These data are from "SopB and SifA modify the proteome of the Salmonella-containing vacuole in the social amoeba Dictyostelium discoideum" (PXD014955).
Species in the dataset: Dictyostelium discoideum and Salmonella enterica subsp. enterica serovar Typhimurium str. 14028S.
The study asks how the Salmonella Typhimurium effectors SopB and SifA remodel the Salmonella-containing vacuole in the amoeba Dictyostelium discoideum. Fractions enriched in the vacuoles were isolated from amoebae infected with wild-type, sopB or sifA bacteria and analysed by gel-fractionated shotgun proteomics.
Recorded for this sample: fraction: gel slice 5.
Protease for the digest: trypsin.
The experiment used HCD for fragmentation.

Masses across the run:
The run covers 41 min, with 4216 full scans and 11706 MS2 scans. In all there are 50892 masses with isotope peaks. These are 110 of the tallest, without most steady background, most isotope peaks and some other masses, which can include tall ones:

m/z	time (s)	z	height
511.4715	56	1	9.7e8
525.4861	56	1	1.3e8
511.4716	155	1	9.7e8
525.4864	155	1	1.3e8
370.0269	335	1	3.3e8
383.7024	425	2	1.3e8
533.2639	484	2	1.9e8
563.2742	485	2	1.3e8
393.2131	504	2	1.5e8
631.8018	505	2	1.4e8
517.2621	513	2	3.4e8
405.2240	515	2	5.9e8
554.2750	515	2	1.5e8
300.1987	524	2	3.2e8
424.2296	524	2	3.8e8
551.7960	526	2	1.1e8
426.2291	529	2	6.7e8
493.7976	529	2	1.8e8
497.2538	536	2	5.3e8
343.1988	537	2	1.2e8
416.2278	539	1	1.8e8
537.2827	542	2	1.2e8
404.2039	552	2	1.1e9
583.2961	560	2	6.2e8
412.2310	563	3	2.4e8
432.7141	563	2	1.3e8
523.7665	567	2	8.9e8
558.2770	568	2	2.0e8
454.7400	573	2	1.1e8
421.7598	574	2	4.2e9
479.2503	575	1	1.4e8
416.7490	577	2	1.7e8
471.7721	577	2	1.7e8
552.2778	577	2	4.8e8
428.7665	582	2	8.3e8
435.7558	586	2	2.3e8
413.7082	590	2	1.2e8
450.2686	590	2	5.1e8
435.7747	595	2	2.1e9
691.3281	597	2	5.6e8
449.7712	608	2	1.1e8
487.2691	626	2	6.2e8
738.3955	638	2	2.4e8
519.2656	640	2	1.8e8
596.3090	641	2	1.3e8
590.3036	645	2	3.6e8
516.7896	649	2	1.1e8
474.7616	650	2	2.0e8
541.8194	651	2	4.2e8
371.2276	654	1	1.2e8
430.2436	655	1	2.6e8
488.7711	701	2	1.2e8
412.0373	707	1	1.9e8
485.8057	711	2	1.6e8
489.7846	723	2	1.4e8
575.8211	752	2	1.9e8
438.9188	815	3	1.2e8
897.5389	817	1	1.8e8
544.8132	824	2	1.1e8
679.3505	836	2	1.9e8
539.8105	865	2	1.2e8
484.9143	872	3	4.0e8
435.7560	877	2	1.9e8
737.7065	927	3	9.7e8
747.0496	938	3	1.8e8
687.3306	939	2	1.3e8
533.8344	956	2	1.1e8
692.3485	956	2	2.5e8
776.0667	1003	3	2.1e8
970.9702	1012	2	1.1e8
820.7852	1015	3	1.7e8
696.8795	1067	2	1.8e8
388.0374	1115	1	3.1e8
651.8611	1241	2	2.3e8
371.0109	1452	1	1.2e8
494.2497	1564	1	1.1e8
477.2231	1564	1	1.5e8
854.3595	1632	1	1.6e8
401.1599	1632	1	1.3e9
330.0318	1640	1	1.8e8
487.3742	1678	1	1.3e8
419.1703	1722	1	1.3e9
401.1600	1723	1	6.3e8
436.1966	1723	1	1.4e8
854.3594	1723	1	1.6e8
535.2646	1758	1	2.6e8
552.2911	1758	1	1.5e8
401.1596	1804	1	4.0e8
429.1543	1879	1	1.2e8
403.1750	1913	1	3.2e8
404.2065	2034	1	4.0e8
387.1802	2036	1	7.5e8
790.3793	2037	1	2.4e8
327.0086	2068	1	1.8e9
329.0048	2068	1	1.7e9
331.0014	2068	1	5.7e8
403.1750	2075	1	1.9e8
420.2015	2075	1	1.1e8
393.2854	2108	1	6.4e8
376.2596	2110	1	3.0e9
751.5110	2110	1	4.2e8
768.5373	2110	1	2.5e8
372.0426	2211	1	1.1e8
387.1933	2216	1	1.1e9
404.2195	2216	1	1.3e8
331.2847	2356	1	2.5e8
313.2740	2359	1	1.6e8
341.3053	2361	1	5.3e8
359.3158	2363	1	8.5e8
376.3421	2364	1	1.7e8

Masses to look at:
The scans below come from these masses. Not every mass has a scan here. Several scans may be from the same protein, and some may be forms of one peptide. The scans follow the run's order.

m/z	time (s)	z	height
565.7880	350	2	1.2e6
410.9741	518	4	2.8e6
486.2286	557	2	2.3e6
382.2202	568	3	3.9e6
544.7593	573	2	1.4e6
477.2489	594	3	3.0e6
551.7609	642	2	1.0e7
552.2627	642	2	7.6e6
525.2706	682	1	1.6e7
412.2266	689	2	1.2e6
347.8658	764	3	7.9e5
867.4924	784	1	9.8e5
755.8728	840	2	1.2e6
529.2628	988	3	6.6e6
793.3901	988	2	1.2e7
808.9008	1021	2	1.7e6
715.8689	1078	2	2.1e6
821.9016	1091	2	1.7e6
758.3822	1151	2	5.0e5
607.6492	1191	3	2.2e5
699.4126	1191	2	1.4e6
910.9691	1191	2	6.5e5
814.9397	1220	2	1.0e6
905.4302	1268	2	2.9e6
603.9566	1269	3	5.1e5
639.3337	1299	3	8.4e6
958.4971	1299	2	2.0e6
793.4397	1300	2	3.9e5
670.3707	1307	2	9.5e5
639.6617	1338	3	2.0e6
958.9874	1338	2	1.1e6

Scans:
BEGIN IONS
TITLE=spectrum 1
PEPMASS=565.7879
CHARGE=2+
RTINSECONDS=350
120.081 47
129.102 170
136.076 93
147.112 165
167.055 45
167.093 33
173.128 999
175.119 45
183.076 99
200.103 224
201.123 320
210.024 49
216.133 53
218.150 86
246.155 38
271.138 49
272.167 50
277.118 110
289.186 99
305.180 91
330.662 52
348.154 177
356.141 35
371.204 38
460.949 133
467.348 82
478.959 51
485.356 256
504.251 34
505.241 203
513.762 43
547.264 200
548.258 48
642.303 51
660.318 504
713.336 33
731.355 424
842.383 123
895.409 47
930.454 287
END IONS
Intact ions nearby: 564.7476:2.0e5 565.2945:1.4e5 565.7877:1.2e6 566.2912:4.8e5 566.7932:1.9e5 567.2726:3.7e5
Rank 1: SIAQAPEE(+57.02)TK, unlikely, 15%; else SIAQAPE(+57.02)ETK, unlikely, 15%; else anything else, likely, 70%
The fragments leave the site open.
Fragment ions (first sequence): y1 147.112 | y5 660.318 | y5^2+ 330.662 | y6 731.355 | y8 930.454 | b2 201.123 | y1-H2O 129.102 | y5-H2O 642.303 | y7-NH3 842.383 | y9-NH3^2+ 513.762 | a2 173.128 | internal AQ 200.103 | internal AQA 271.138

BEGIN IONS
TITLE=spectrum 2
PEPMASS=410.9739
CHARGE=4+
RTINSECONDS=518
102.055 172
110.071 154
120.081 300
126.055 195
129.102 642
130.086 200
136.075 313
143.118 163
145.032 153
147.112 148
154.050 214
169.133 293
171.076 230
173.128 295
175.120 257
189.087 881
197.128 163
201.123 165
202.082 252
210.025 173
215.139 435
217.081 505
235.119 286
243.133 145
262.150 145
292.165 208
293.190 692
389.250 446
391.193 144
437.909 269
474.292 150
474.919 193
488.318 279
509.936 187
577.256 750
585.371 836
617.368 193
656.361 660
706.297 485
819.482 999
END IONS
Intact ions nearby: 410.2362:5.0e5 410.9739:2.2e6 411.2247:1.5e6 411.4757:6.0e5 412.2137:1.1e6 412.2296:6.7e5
Rank 1: LSESNYKPHPVLTR, confident, 99%
Fragment ions: y1 175.120 | y3 389.250 | y4 488.318 | y5 585.371 | y5^2+ 293.190 | y7 819.482 | y8^2+ 474.292 | y11^2+ 656.361 | y11^3+ 437.909 | y13^3+ 509.936 | b2 201.123 | a2 173.128 | internal PV-CO 169.133 | internal SE-CO 189.087 | internal PV 197.128 | internal SN 202.082 | internal LT 215.139 | internal SE 217.081 | internal PH 235.119 | internal YK 292.165 | imm. E 102.055 | imm. H 110.071 | imm. Y 136.075

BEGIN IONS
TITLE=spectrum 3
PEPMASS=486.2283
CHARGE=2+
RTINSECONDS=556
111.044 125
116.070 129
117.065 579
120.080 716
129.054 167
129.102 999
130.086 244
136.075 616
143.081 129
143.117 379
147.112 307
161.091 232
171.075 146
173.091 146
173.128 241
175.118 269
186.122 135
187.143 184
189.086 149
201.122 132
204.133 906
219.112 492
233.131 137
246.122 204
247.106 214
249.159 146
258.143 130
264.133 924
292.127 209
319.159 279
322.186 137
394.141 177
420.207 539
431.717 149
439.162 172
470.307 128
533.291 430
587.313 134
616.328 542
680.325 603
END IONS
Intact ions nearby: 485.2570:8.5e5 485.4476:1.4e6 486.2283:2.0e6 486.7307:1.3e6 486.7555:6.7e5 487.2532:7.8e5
Rank 1: (+57.02)-SFM(+15.99)ITDGK, likely, 70%; else anything else, unlikely, 30%
Fragment ions: y1 147.112 | y2 204.133 | y3 319.159 | y4 420.207 | y5 533.291 | y6 680.325 | b2 292.127 | b3 439.162 | y1-H2O 129.102 | y1-NH3 130.086 | y2-H2O 186.122 | y5-H2O^2+ 258.143 | y6-CH4SO 616.328 | a1 117.065 | a2 264.133 | imm. F 120.080

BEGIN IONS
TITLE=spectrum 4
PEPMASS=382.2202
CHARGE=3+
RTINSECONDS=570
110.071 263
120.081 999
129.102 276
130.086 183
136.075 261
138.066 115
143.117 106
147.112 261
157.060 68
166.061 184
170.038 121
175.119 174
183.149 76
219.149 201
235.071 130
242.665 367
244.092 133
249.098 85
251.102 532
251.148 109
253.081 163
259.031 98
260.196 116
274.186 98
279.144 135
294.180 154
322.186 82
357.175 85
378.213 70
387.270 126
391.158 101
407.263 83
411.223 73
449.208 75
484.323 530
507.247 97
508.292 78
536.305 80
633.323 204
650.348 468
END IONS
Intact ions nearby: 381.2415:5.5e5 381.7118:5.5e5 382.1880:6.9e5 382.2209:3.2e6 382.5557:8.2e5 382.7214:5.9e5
Rank 1: (+27.99)-HIVEIQHIK, probable, 85%; else anything else, unlikely, 15%
Fragment ions: y1 147.112 | y2 260.196 | b1 166.061 | b2 279.144 | b3 378.213 | y1-H2O 129.102 | y1-NH3 130.086 | y4-NH3 508.292 | a1 138.066 | a2 251.148 | imm. H 110.071

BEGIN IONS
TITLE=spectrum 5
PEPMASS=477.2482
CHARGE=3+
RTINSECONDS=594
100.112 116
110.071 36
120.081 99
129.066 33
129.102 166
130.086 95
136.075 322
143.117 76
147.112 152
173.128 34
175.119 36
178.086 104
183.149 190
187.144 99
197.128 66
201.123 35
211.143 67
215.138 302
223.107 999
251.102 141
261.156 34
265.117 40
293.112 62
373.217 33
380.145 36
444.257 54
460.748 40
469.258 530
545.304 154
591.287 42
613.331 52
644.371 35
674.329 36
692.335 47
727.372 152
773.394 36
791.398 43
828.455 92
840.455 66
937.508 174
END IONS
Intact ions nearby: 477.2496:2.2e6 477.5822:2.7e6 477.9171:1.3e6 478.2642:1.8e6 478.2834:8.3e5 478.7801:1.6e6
Rank 1: SYEIPINHETVK, confident, 99%
Fragment ions: y1 147.112 | y5 613.331 | y6 727.372 | y7 840.455 | y8 937.508 | y8^2+ 469.258 | b2 251.102 | b3 380.145 | y1-H2O 129.102 | y1-NH3 130.086 | y8-NH3^2+ 460.748 | a2 223.107 | internal TV-CO 173.128 | internal IP-CO 183.149 | internal TV 201.123 | internal IP 211.143 | internal YE-CO 265.117 | internal YE 293.112 | internal PINHE 591.287 | internal PINHET 692.335 | imm. H 110.071 | imm. Y 136.075

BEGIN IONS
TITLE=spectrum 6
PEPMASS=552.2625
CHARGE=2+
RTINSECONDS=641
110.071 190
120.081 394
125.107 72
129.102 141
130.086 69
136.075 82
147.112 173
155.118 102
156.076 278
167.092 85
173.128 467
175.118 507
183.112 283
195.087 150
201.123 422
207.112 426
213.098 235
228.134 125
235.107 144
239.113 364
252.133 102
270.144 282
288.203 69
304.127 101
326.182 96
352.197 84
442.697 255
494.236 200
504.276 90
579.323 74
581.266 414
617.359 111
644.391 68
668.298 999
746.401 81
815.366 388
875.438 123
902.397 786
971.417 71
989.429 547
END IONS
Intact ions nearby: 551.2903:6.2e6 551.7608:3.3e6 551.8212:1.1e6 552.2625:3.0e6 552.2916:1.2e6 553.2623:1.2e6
Rank 1: LSSFSSGFDR at M+1, confident, 99%
Fragment ions: y1 175.118 | y4 494.236 | y5 581.266 | y6 668.298 | y7 815.366 | y8 902.397 | y9 989.429 | b2 201.123 | y8-H2O^2+ 442.697 | y9-H2O 971.417 | b2-H2O 183.112 | b3-H2O 270.144 | a2 173.128 | internal SF-CO 207.112 | internal SF 235.107 | imm. F 120.081

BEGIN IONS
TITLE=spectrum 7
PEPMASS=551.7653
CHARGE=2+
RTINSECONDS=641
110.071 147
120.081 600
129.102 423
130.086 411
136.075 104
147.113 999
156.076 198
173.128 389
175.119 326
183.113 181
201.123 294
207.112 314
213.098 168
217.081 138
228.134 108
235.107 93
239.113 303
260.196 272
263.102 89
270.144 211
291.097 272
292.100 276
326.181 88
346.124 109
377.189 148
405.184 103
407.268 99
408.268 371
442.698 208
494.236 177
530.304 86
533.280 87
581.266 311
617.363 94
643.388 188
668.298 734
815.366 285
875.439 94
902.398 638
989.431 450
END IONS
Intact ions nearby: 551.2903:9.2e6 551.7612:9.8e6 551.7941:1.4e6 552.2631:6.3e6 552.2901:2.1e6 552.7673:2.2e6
Rank 1: LSSFSSGFDR, probable, 90%
Fragment ions: y1 175.119 | y4 494.236 | y5 581.266 | y6 668.298 | y7 815.366 | y8 902.398 | y9 989.431 | b2 201.123 | y8-H2O^2+ 442.698 | b2-H2O 183.113 | b3-H2O 270.144 | a2 173.128 | internal SF-CO 207.112 | internal SF 235.107 | internal FD 263.102 | imm. F 120.081

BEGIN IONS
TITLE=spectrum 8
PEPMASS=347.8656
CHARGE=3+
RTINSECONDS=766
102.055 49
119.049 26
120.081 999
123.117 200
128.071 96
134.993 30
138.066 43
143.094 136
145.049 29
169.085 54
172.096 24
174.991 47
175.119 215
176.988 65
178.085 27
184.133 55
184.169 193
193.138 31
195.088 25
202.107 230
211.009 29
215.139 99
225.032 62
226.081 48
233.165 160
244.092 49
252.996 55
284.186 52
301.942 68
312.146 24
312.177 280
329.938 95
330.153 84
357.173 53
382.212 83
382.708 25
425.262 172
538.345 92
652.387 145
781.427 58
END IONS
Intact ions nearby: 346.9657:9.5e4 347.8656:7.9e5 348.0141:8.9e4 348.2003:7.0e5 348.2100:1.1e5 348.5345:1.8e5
Rank 1: FLENLIHR, confident, 99%
Fragment ions: y1 175.119 | y2 312.177 | y3 425.262 | y4 538.345 | y5 652.387 | y6 781.427 | y6-H2O^2+ 382.212 | y6-NH3^2+ 382.708 | a2 233.165 | internal EN-H2O 226.081 | internal EN 244.092 | internal LEN 357.173 | imm. E 102.055 | imm. F 120.081

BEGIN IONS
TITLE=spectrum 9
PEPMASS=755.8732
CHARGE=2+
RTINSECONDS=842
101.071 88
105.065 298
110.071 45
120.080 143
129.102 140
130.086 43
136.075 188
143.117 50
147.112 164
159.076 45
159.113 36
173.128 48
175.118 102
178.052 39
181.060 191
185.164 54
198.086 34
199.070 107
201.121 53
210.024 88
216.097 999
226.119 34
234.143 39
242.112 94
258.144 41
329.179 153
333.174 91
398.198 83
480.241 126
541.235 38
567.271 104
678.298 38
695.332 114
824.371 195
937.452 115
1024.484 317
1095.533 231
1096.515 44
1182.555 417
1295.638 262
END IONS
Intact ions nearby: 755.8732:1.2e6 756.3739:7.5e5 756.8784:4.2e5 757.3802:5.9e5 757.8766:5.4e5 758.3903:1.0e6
Rank 1: SQLSASIEQSFGEK, confident, 99%
Fragment ions: y1 147.112 | y3 333.174 | y4 480.241 | y5 567.271 | y6 695.332 | y7 824.371 | y8 937.452 | y9 1024.484 | y10 1095.533 | y11 1182.555 | y12 1295.638 | b2 216.097 | b3 329.179 | y1-H2O 129.102 | y1-NH3 130.086 | y2-H2O 258.144 | y6-NH3 678.298 | b2-H2O 198.086 | b2-NH3 199.070 | b4-H2O 398.198 | internal SA 159.076 | internal LS-CO 173.128 | internal LS 201.121 | imm. Q 101.071 | imm. F 120.080

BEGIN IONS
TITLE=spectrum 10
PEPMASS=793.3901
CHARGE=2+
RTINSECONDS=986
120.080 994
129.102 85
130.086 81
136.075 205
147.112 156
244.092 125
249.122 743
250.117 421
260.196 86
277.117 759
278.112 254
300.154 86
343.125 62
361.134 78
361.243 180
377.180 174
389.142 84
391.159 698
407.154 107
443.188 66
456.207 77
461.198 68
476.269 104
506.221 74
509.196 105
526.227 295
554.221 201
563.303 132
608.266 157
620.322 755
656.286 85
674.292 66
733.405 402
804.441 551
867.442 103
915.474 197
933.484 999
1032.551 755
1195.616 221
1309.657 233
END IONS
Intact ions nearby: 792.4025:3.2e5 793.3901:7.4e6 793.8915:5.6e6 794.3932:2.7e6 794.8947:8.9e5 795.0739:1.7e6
Rank 1: FENYVEALGSDTIK, confident, 99%
Fragment ions: y1 147.112 | y2 260.196 | y3 361.243 | y4 476.269 | y5 563.303 | y6 620.322 | y7 733.405 | y8 804.441 | y9 933.484 | y10 1032.551 | y11 1195.616 | y12 1309.657 | b2 277.117 | b3 391.159 | b4 554.221 | y1-H2O 129.102 | y1-NH3 130.086 | y9-H2O 915.474 | a2 249.122 | a4 526.227 | internal EN 244.092 | internal NY-CO 250.117 | internal NY 278.112 | internal VEA 300.154 | internal GSDT 361.134 | internal NYV 377.180 | internal ENY-H2O 389.142 | internal ENY 407.154 | internal ENYV 506.221 | imm. F 120.080 | imm. Y 136.075

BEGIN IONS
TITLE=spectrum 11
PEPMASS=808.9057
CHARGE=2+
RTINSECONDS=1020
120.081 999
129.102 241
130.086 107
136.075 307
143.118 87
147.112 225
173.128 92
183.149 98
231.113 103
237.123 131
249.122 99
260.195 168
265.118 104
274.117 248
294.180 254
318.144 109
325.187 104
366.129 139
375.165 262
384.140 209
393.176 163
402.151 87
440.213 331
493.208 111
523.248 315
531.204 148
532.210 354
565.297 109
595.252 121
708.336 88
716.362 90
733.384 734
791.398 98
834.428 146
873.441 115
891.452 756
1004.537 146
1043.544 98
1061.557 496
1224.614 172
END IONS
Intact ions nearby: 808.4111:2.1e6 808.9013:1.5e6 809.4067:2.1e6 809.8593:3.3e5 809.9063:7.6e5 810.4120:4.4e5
Rank 1: GSFTYGIGTPINDFK, probable, 90%
Fragment ions: y1 147.112 | y2 294.180 | y4 523.248 | y6 733.384 | y7 834.428 | y8 891.452 | y9 1004.537 | y10 1061.557 | y11 1224.614 | b4 393.176 | y1-H2O 129.102 | y1-NH3 130.086 | y6-NH3 716.362 | y8-H2O 873.441 | y10-H2O 1043.544 | b3-H2O 274.117 | b4-H2O 375.165 | b6-H2O 595.252 | b7-H2O 708.336 | internal FT-H2O 231.113 | internal TY-CO 237.123 | internal FT 249.122 | internal TY 265.118 | internal PIN 325.187 | internal PIND 440.213 | imm. F 120.081 | imm. Y 136.075

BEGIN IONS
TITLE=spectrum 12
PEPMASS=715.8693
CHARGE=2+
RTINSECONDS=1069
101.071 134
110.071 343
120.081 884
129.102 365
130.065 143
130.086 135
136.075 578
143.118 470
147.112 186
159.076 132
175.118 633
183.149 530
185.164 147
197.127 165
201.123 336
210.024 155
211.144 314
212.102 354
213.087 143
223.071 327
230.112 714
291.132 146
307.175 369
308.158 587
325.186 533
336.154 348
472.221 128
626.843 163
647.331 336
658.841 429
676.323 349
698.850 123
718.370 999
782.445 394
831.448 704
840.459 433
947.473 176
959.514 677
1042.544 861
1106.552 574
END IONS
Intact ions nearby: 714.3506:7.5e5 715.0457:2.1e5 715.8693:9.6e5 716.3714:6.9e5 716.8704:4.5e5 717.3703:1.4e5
Rank 1: NPLM(+15.99)QIATELER, confident, 99%
Fragment ions: y1 175.118 | y5 647.331 | y6 718.370 | y7 831.448 | y8 959.514 | y9 1106.552 | y11^2+ 658.841 | b2 212.102 | b3 325.186 | b4 472.221 | y9-CH4SO 1042.544 | y11-CH4SO^2+ 626.843 | b3-H2O 307.175 | b3-NH3 308.158 | internal PL-CO 183.149 | internal PL 211.144 | imm. Q 101.071

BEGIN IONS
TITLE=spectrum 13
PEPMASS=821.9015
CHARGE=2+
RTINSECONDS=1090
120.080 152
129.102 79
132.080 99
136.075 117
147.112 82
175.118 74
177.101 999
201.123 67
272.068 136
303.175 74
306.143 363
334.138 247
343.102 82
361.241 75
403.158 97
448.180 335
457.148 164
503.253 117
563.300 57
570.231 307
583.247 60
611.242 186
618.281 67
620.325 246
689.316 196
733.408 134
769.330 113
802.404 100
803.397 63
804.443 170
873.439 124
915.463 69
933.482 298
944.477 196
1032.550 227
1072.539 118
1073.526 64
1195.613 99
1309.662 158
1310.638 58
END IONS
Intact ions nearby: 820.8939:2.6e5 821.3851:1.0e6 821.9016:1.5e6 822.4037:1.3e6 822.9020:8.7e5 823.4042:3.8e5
Compared with scan 10, this peptide measures about 57.02 Da heavier. Shared peaks include that scan's y5, y6, y7, y8, y9, y10, y11 and y12. Moved by the same mass: that scan's b2 to 334.138, b3 to 448.180, b4 to 611.242.
Rank 1: (+57.02)-FENYVEALGSDTIK, possible, 55%; else FE(+57.02)NYVEALGSDTIK, unlikely, 20%; else anything else, unlikely, 25%
The fragments leave the site open.
Fragment ions (first sequence): y1 147.112 | y3 361.241 | y5 563.300 | y6 620.325 | y7 733.408 | y8 804.443 | y9 933.482 | y10 1032.550 | y11 1195.613 | y12 1309.662 | b2 334.138 | b3 448.180 | b4 611.242 | y1-H2O 129.102 | a1 177.101 | a2 306.143 | a4 583.247 | imm. F 120.080 | imm. Y 136.075

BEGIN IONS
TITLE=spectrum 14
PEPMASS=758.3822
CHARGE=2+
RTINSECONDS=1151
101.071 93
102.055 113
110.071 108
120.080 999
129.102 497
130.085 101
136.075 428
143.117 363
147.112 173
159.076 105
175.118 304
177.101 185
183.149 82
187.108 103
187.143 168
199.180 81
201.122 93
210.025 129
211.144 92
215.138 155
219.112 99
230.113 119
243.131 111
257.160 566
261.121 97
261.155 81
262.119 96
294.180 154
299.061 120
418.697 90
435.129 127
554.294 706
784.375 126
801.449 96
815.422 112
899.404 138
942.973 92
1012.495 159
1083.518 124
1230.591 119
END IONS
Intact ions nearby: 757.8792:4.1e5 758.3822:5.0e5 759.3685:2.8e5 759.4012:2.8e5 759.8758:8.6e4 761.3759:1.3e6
Rank 1: GGGIFALDTEPYFK at M+1, confident, 99%
Fragment ions: y1 147.112 | y2 294.180 | y4 554.294 | y6 784.375 | y7 899.404 | y8 1012.495 | y9 1083.518 | y10 1230.591 | y1-H2O 129.102 | y1-NH3 130.085 | internal FA 219.112 | internal PY 261.121 | imm. E 102.055 | imm. F 120.080 | imm. Y 136.075

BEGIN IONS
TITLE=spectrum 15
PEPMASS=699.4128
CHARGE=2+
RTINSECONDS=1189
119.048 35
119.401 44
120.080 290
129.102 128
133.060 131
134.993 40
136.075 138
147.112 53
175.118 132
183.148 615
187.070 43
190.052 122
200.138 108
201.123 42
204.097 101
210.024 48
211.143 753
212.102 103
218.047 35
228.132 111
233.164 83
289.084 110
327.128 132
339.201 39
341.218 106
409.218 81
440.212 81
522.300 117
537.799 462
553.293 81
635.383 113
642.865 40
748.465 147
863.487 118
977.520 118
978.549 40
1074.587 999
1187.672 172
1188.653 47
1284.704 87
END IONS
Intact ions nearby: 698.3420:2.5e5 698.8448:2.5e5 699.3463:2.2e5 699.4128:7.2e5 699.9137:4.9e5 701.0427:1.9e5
Rank 1: IPLPNDLLLYAR, confident, 99%
Fragment ions: y1 175.118 | y3 409.218 | y4 522.300 | y5 635.383 | y6 748.465 | y7 863.487 | y9 1074.587 | y9^2+ 537.799 | y10 1187.672 | y11^2+ 642.865 | b2 211.143 | a2 183.148 | internal PN 212.102 | internal PND 327.128 | internal LPND 440.212 | internal PNDLL 553.293 | imm. Y 136.075

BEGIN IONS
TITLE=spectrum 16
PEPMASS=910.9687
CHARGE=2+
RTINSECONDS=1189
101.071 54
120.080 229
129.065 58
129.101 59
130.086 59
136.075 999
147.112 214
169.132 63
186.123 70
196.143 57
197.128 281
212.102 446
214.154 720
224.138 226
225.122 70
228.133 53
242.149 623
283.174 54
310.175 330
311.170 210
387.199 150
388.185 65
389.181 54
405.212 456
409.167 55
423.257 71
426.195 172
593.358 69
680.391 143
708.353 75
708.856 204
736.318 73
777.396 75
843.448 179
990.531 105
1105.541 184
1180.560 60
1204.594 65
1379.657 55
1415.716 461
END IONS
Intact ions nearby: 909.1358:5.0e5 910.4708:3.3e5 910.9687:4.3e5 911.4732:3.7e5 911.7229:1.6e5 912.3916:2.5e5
Rank 1: QLYPNVDFYSGIIYK at M+1, confident, 99%
Fragment ions: y1 147.112 | y2 310.175 | y3 423.257 | y5 593.358 | y6 680.391 | y7 843.448 | y8 990.531 | y9 1105.541 | y10 1204.594 | y12 1415.716 | y12^2+ 708.353 | b2 242.149 | b3 405.212 | y1-H2O 129.101 | y1-NH3 130.086 | b2-H2O 224.138 | b2-NH3 225.122 | b3-H2O 387.199 | b3-NH3 388.185 | b12-H2O 1379.657 | a1 101.071 | a2 214.154 | internal PN 212.102 | internal PNV 311.170 | internal PNVD 426.195 | imm. F 120.080 | imm. Y 136.075 | y12^2+ 13C 708.856

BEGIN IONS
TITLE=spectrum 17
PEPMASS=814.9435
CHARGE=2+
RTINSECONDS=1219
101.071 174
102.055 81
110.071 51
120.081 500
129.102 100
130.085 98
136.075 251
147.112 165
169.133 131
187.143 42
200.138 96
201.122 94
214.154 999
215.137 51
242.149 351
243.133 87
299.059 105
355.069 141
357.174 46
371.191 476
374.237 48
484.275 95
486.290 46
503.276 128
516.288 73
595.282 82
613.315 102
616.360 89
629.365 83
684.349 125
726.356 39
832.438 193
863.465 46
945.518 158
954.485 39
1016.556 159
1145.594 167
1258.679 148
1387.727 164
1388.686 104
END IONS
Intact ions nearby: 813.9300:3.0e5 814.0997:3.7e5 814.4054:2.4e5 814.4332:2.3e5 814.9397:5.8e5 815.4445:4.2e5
Rank 1: (+57.02)-AIEIEALSEIENLK, likely, 70%; else anything else, unlikely, 30%
Fragment ions: y1 147.112 | y3 374.237 | y4 503.276 | y5 616.360 | y7 832.438 | y8 945.518 | y9 1016.556 | y10 1145.594 | y11 1258.679 | y12 1387.727 | b2 242.149 | b3 371.191 | b4 484.275 | b5 613.315 | b6 684.349 | y1-H2O 129.102 | y1-NH3 130.085 | a1 101.071 | a2 214.154 | internal LS 201.122 | internal IE-CO 215.137 | internal IE 243.133 | internal IEN 357.174 | imm. E 102.055

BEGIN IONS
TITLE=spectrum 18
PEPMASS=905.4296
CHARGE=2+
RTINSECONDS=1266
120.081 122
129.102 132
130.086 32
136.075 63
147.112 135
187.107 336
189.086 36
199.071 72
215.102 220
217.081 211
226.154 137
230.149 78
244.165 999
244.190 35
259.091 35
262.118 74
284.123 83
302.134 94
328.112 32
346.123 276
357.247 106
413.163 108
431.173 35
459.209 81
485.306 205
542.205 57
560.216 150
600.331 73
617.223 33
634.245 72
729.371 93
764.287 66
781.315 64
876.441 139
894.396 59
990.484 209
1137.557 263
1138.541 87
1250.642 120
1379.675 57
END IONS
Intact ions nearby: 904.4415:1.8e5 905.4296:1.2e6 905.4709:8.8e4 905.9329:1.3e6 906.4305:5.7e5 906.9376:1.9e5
Rank 1: DVSEELFNFEDGAIPK, confident, 99%
Fragment ions: y1 147.112 | y2 244.165 | y3 357.247 | y5 485.306 | y6 600.331 | y7 729.371 | y8 876.441 | y9 990.484 | y10 1137.557 | y11 1250.642 | y12 1379.675 | b2 215.102 | b3 302.134 | b4 431.173 | b5 560.216 | y1-H2O 129.102 | y1-NH3 130.086 | y2-H2O 226.154 | b3-H2O 284.123 | b4-H2O 413.163 | b5-H2O 542.205 | a2 187.107 | internal SE-CO 189.086 | internal SE-H2O 199.071 | internal SE 217.081 | internal EE 259.091 | internal FN 262.118 | internal SEE-H2O 328.112 | internal SEE 346.123 | internal SEEL 459.209 | imm. F 120.081

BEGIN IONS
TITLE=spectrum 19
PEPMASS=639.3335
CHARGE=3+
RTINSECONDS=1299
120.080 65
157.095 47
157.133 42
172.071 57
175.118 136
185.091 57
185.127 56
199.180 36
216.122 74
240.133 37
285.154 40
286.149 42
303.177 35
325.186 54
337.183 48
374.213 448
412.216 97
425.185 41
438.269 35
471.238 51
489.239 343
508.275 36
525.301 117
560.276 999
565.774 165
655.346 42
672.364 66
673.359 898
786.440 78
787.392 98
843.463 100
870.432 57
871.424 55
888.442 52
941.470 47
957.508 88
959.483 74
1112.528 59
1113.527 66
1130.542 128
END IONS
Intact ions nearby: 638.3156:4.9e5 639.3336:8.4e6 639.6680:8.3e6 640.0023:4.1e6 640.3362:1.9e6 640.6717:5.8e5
Rank 1: SPLNLFDTANGLIADAQR, confident, 99%
Fragment ions: y1 175.118 | y2 303.177 | y3 374.213 | y4 489.239 | y5 560.276 | y6 673.359 | y6^2+ 337.183 | y7 786.440 | y8 843.463 | y9 957.508 | b2 185.091 | b4 412.216 | b5 525.301 | b6 672.364 | b7 787.392 | b8 888.442 | b9 959.483 | b11 1130.542 | y2-NH3 286.149 | b5-NH3 508.275 | b6-NH3 655.346 | b8-H2O 870.432 | b8-NH3 871.424 | b9-H2O 941.470 | b11-H2O 1112.528 | a2 157.095 | internal IA-CO 157.133 | internal NG 172.071 | internal IA 185.127 | internal NGL 285.154 | internal PLN 325.186 | internal PLNL 438.269 | imm. F 120.080 | b11-H2O 13C 1113.527

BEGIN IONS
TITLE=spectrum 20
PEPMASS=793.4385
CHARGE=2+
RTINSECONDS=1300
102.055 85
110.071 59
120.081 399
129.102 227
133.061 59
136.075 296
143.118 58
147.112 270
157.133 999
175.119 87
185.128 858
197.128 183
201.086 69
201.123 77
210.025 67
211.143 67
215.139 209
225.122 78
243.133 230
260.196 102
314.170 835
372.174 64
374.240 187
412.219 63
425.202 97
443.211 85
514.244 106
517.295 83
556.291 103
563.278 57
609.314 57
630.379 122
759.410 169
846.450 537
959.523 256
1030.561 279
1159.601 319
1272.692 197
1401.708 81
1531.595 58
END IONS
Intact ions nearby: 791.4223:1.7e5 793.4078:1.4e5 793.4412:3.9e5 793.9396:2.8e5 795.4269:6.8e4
Rank 1: AIEIEALSEIE(+14.02)NLK, probable, 90%
Fragment ions: y1 147.112 | y2 260.196 | y3 374.240 | y4 517.295 | y5 630.379 | y6 759.410 | y7 846.450 | y8 959.523 | y9 1030.561 | y10 1159.601 | y11 1272.692 | b2 185.128 | b3 314.170 | b5 556.291 | y1-H2O 129.102 | b6-H2O 609.314 | a2 157.133 | internal EA 201.086 | internal LS 201.123 | internal IE-CO 215.139 | internal IE-H2O 225.122 | internal IE 243.133 | internal EIE 372.174 | internal EIEA 443.211 | imm. E 102.055

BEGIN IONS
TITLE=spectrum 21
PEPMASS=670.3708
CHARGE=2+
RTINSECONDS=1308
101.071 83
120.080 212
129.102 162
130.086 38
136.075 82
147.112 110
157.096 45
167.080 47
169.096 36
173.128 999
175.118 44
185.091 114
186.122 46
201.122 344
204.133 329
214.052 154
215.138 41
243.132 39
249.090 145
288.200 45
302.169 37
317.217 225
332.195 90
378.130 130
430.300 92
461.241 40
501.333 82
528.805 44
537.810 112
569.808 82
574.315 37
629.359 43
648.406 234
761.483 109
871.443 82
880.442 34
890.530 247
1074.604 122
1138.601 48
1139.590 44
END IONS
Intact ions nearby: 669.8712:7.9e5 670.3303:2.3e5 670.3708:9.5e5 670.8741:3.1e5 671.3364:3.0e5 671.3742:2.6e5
Rank 1: TVTM(+15.99)EIFALLGK at M+1, confident, 99%
Fragment ions: y1 147.112 | y2 204.133 | y3 317.217 | y4 430.300 | y5 501.333 | y6 648.406 | y7 761.483 | y8 890.530 | y10 1138.601 | y10^2+ 569.808 | b2 201.122 | b3 302.169 | y1-H2O 129.102 | y1-NH3 130.086 | y2-H2O 186.122 | y10-CH4SO^2+ 537.810 | a2 173.128 | internal EI-CO 215.138 | internal EI 243.132 | internal TM(+15.99) 249.090 | internal IFA 332.195 | internal TM(+15.99)E 378.130 | imm. F 120.080

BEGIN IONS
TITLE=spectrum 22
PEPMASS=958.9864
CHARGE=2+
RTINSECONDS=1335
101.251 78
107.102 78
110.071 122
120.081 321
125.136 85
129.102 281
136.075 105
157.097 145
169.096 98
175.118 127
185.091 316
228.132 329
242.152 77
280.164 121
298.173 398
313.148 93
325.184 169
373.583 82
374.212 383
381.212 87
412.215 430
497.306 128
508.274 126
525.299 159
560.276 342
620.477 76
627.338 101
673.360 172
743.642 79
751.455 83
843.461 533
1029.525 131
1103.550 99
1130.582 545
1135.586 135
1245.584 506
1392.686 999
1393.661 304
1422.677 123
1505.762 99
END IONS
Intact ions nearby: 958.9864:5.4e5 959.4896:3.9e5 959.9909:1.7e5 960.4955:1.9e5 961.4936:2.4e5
Relative to scan 19, this peptide measures about 0.98 Da heavier. Recurring here: scan 19's b2, b4, b5, y1, y3, y5, y6 and y8.
Rank 1: SPLNLFDTAN(+0.98)GLIADAQR, confident, 98%
Fragment ions: y1 175.118 | y3 374.212 | y5 560.276 | y6 673.360 | y8 843.461 | y10 1029.525 | y11 1130.582 | y12 1245.584 | y13 1392.686 | y14 1505.762 | b2 185.091 | b3 298.173 | b4 412.215 | b5 525.299 | b3-H2O 280.164 | b5-NH3 508.274 | a2 157.097 | a5 497.306 | internal LN 228.132 | internal PLN 325.184 | imm. F 120.081

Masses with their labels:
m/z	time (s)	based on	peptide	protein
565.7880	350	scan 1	SIAQAPEE(+57.02)TK (only a guess)	mvpB, if the peptide is right
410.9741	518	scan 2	LSESNYKPHPVLTR	gltA
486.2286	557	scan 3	(+57.02)-SFM(+15.99)ITDGK (uncertain)	mvpB (or a close relative), if the peptide is right
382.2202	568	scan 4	(+27.99)-HIVEIQHIK	mvpB
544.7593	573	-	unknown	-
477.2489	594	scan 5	SYEIPINHETVK	gltA
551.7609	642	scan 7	LSSFSSGFDR	gltA
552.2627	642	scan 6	LSSFSSGFDR at M+1	gltA
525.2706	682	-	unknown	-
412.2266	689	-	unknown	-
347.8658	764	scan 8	FLENLIHR	SET domain-containing protein (Q55FP6)
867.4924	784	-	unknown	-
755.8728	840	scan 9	SQLSASIEQSFGEK	gltA
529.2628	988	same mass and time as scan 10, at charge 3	FENYVEALGSDTIK	mvpB
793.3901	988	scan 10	FENYVEALGSDTIK	mvpB
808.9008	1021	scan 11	GSFTYGIGTPINDFK	Beta-lactamase-related domain-containing protein (Q8T2U3)
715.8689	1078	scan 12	NPLM(+15.99)QIATELER	gltA
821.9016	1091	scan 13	(+57.02)-FENYVEALGSDTIK (uncertain)	mvpB, if the peptide is right
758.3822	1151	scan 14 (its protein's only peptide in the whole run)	GGGIFALDTEPYFK at M+1	Right handed beta helix domain-containing protein (Q552D1) (rests on one peptide)
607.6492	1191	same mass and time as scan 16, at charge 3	QLYPNVDFYSGIIYK at M+1	gltA
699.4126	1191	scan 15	IPLPNDLLLYAR	SET domain-containing protein (Q55FP6)
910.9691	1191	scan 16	QLYPNVDFYSGIIYK at M+1	gltA
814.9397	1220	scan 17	(+57.02)-AIEIEALSEIENLK (uncertain)	mvpB, if the peptide is right
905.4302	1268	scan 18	DVSEELFNFEDGAIPK	gltA
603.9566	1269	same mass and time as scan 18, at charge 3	DVSEELFNFEDGAIPK	gltA
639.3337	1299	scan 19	SPLNLFDTANGLIADAQR	mvpB
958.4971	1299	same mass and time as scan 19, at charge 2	SPLNLFDTANGLIADAQR	mvpB
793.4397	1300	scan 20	AIEIEALSEIE(+14.02)NLK	mvpB
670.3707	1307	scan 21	TVTM(+15.99)EIFALLGK at M+1	gltA
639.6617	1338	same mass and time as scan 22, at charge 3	SPLNLFDTAN(+0.98)GLIADAQR	mvpB
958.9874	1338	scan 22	SPLNLFDTAN(+0.98)GLIADAQR	mvpB

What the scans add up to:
- Scans 2, 5, 6, 7, 9, 12, 16, 18 and 21: 8 peptides of Citrate synthase (gltA, Q86AV6). These scans cover residues 29-40, 228-241, 342-365, 377-391, 459-468, 471-486 and 493-506 of its 512 residues.
- Scans 4, 10, 19, 20 and 22: 4 peptides of Major vault protein beta (mvpB, P54659). These scans cover residues 736-749, 752-760, 781-794 and 823-840 of its 846 residues. Scans 1, 3, 13 and 17 may belong here too.
- Scans 8 and 15: 2 peptides of SET domain-containing protein (DDB_G0268558, Q55FP6). These scans cover residues 338-349 and 386-393 of its 459 residues.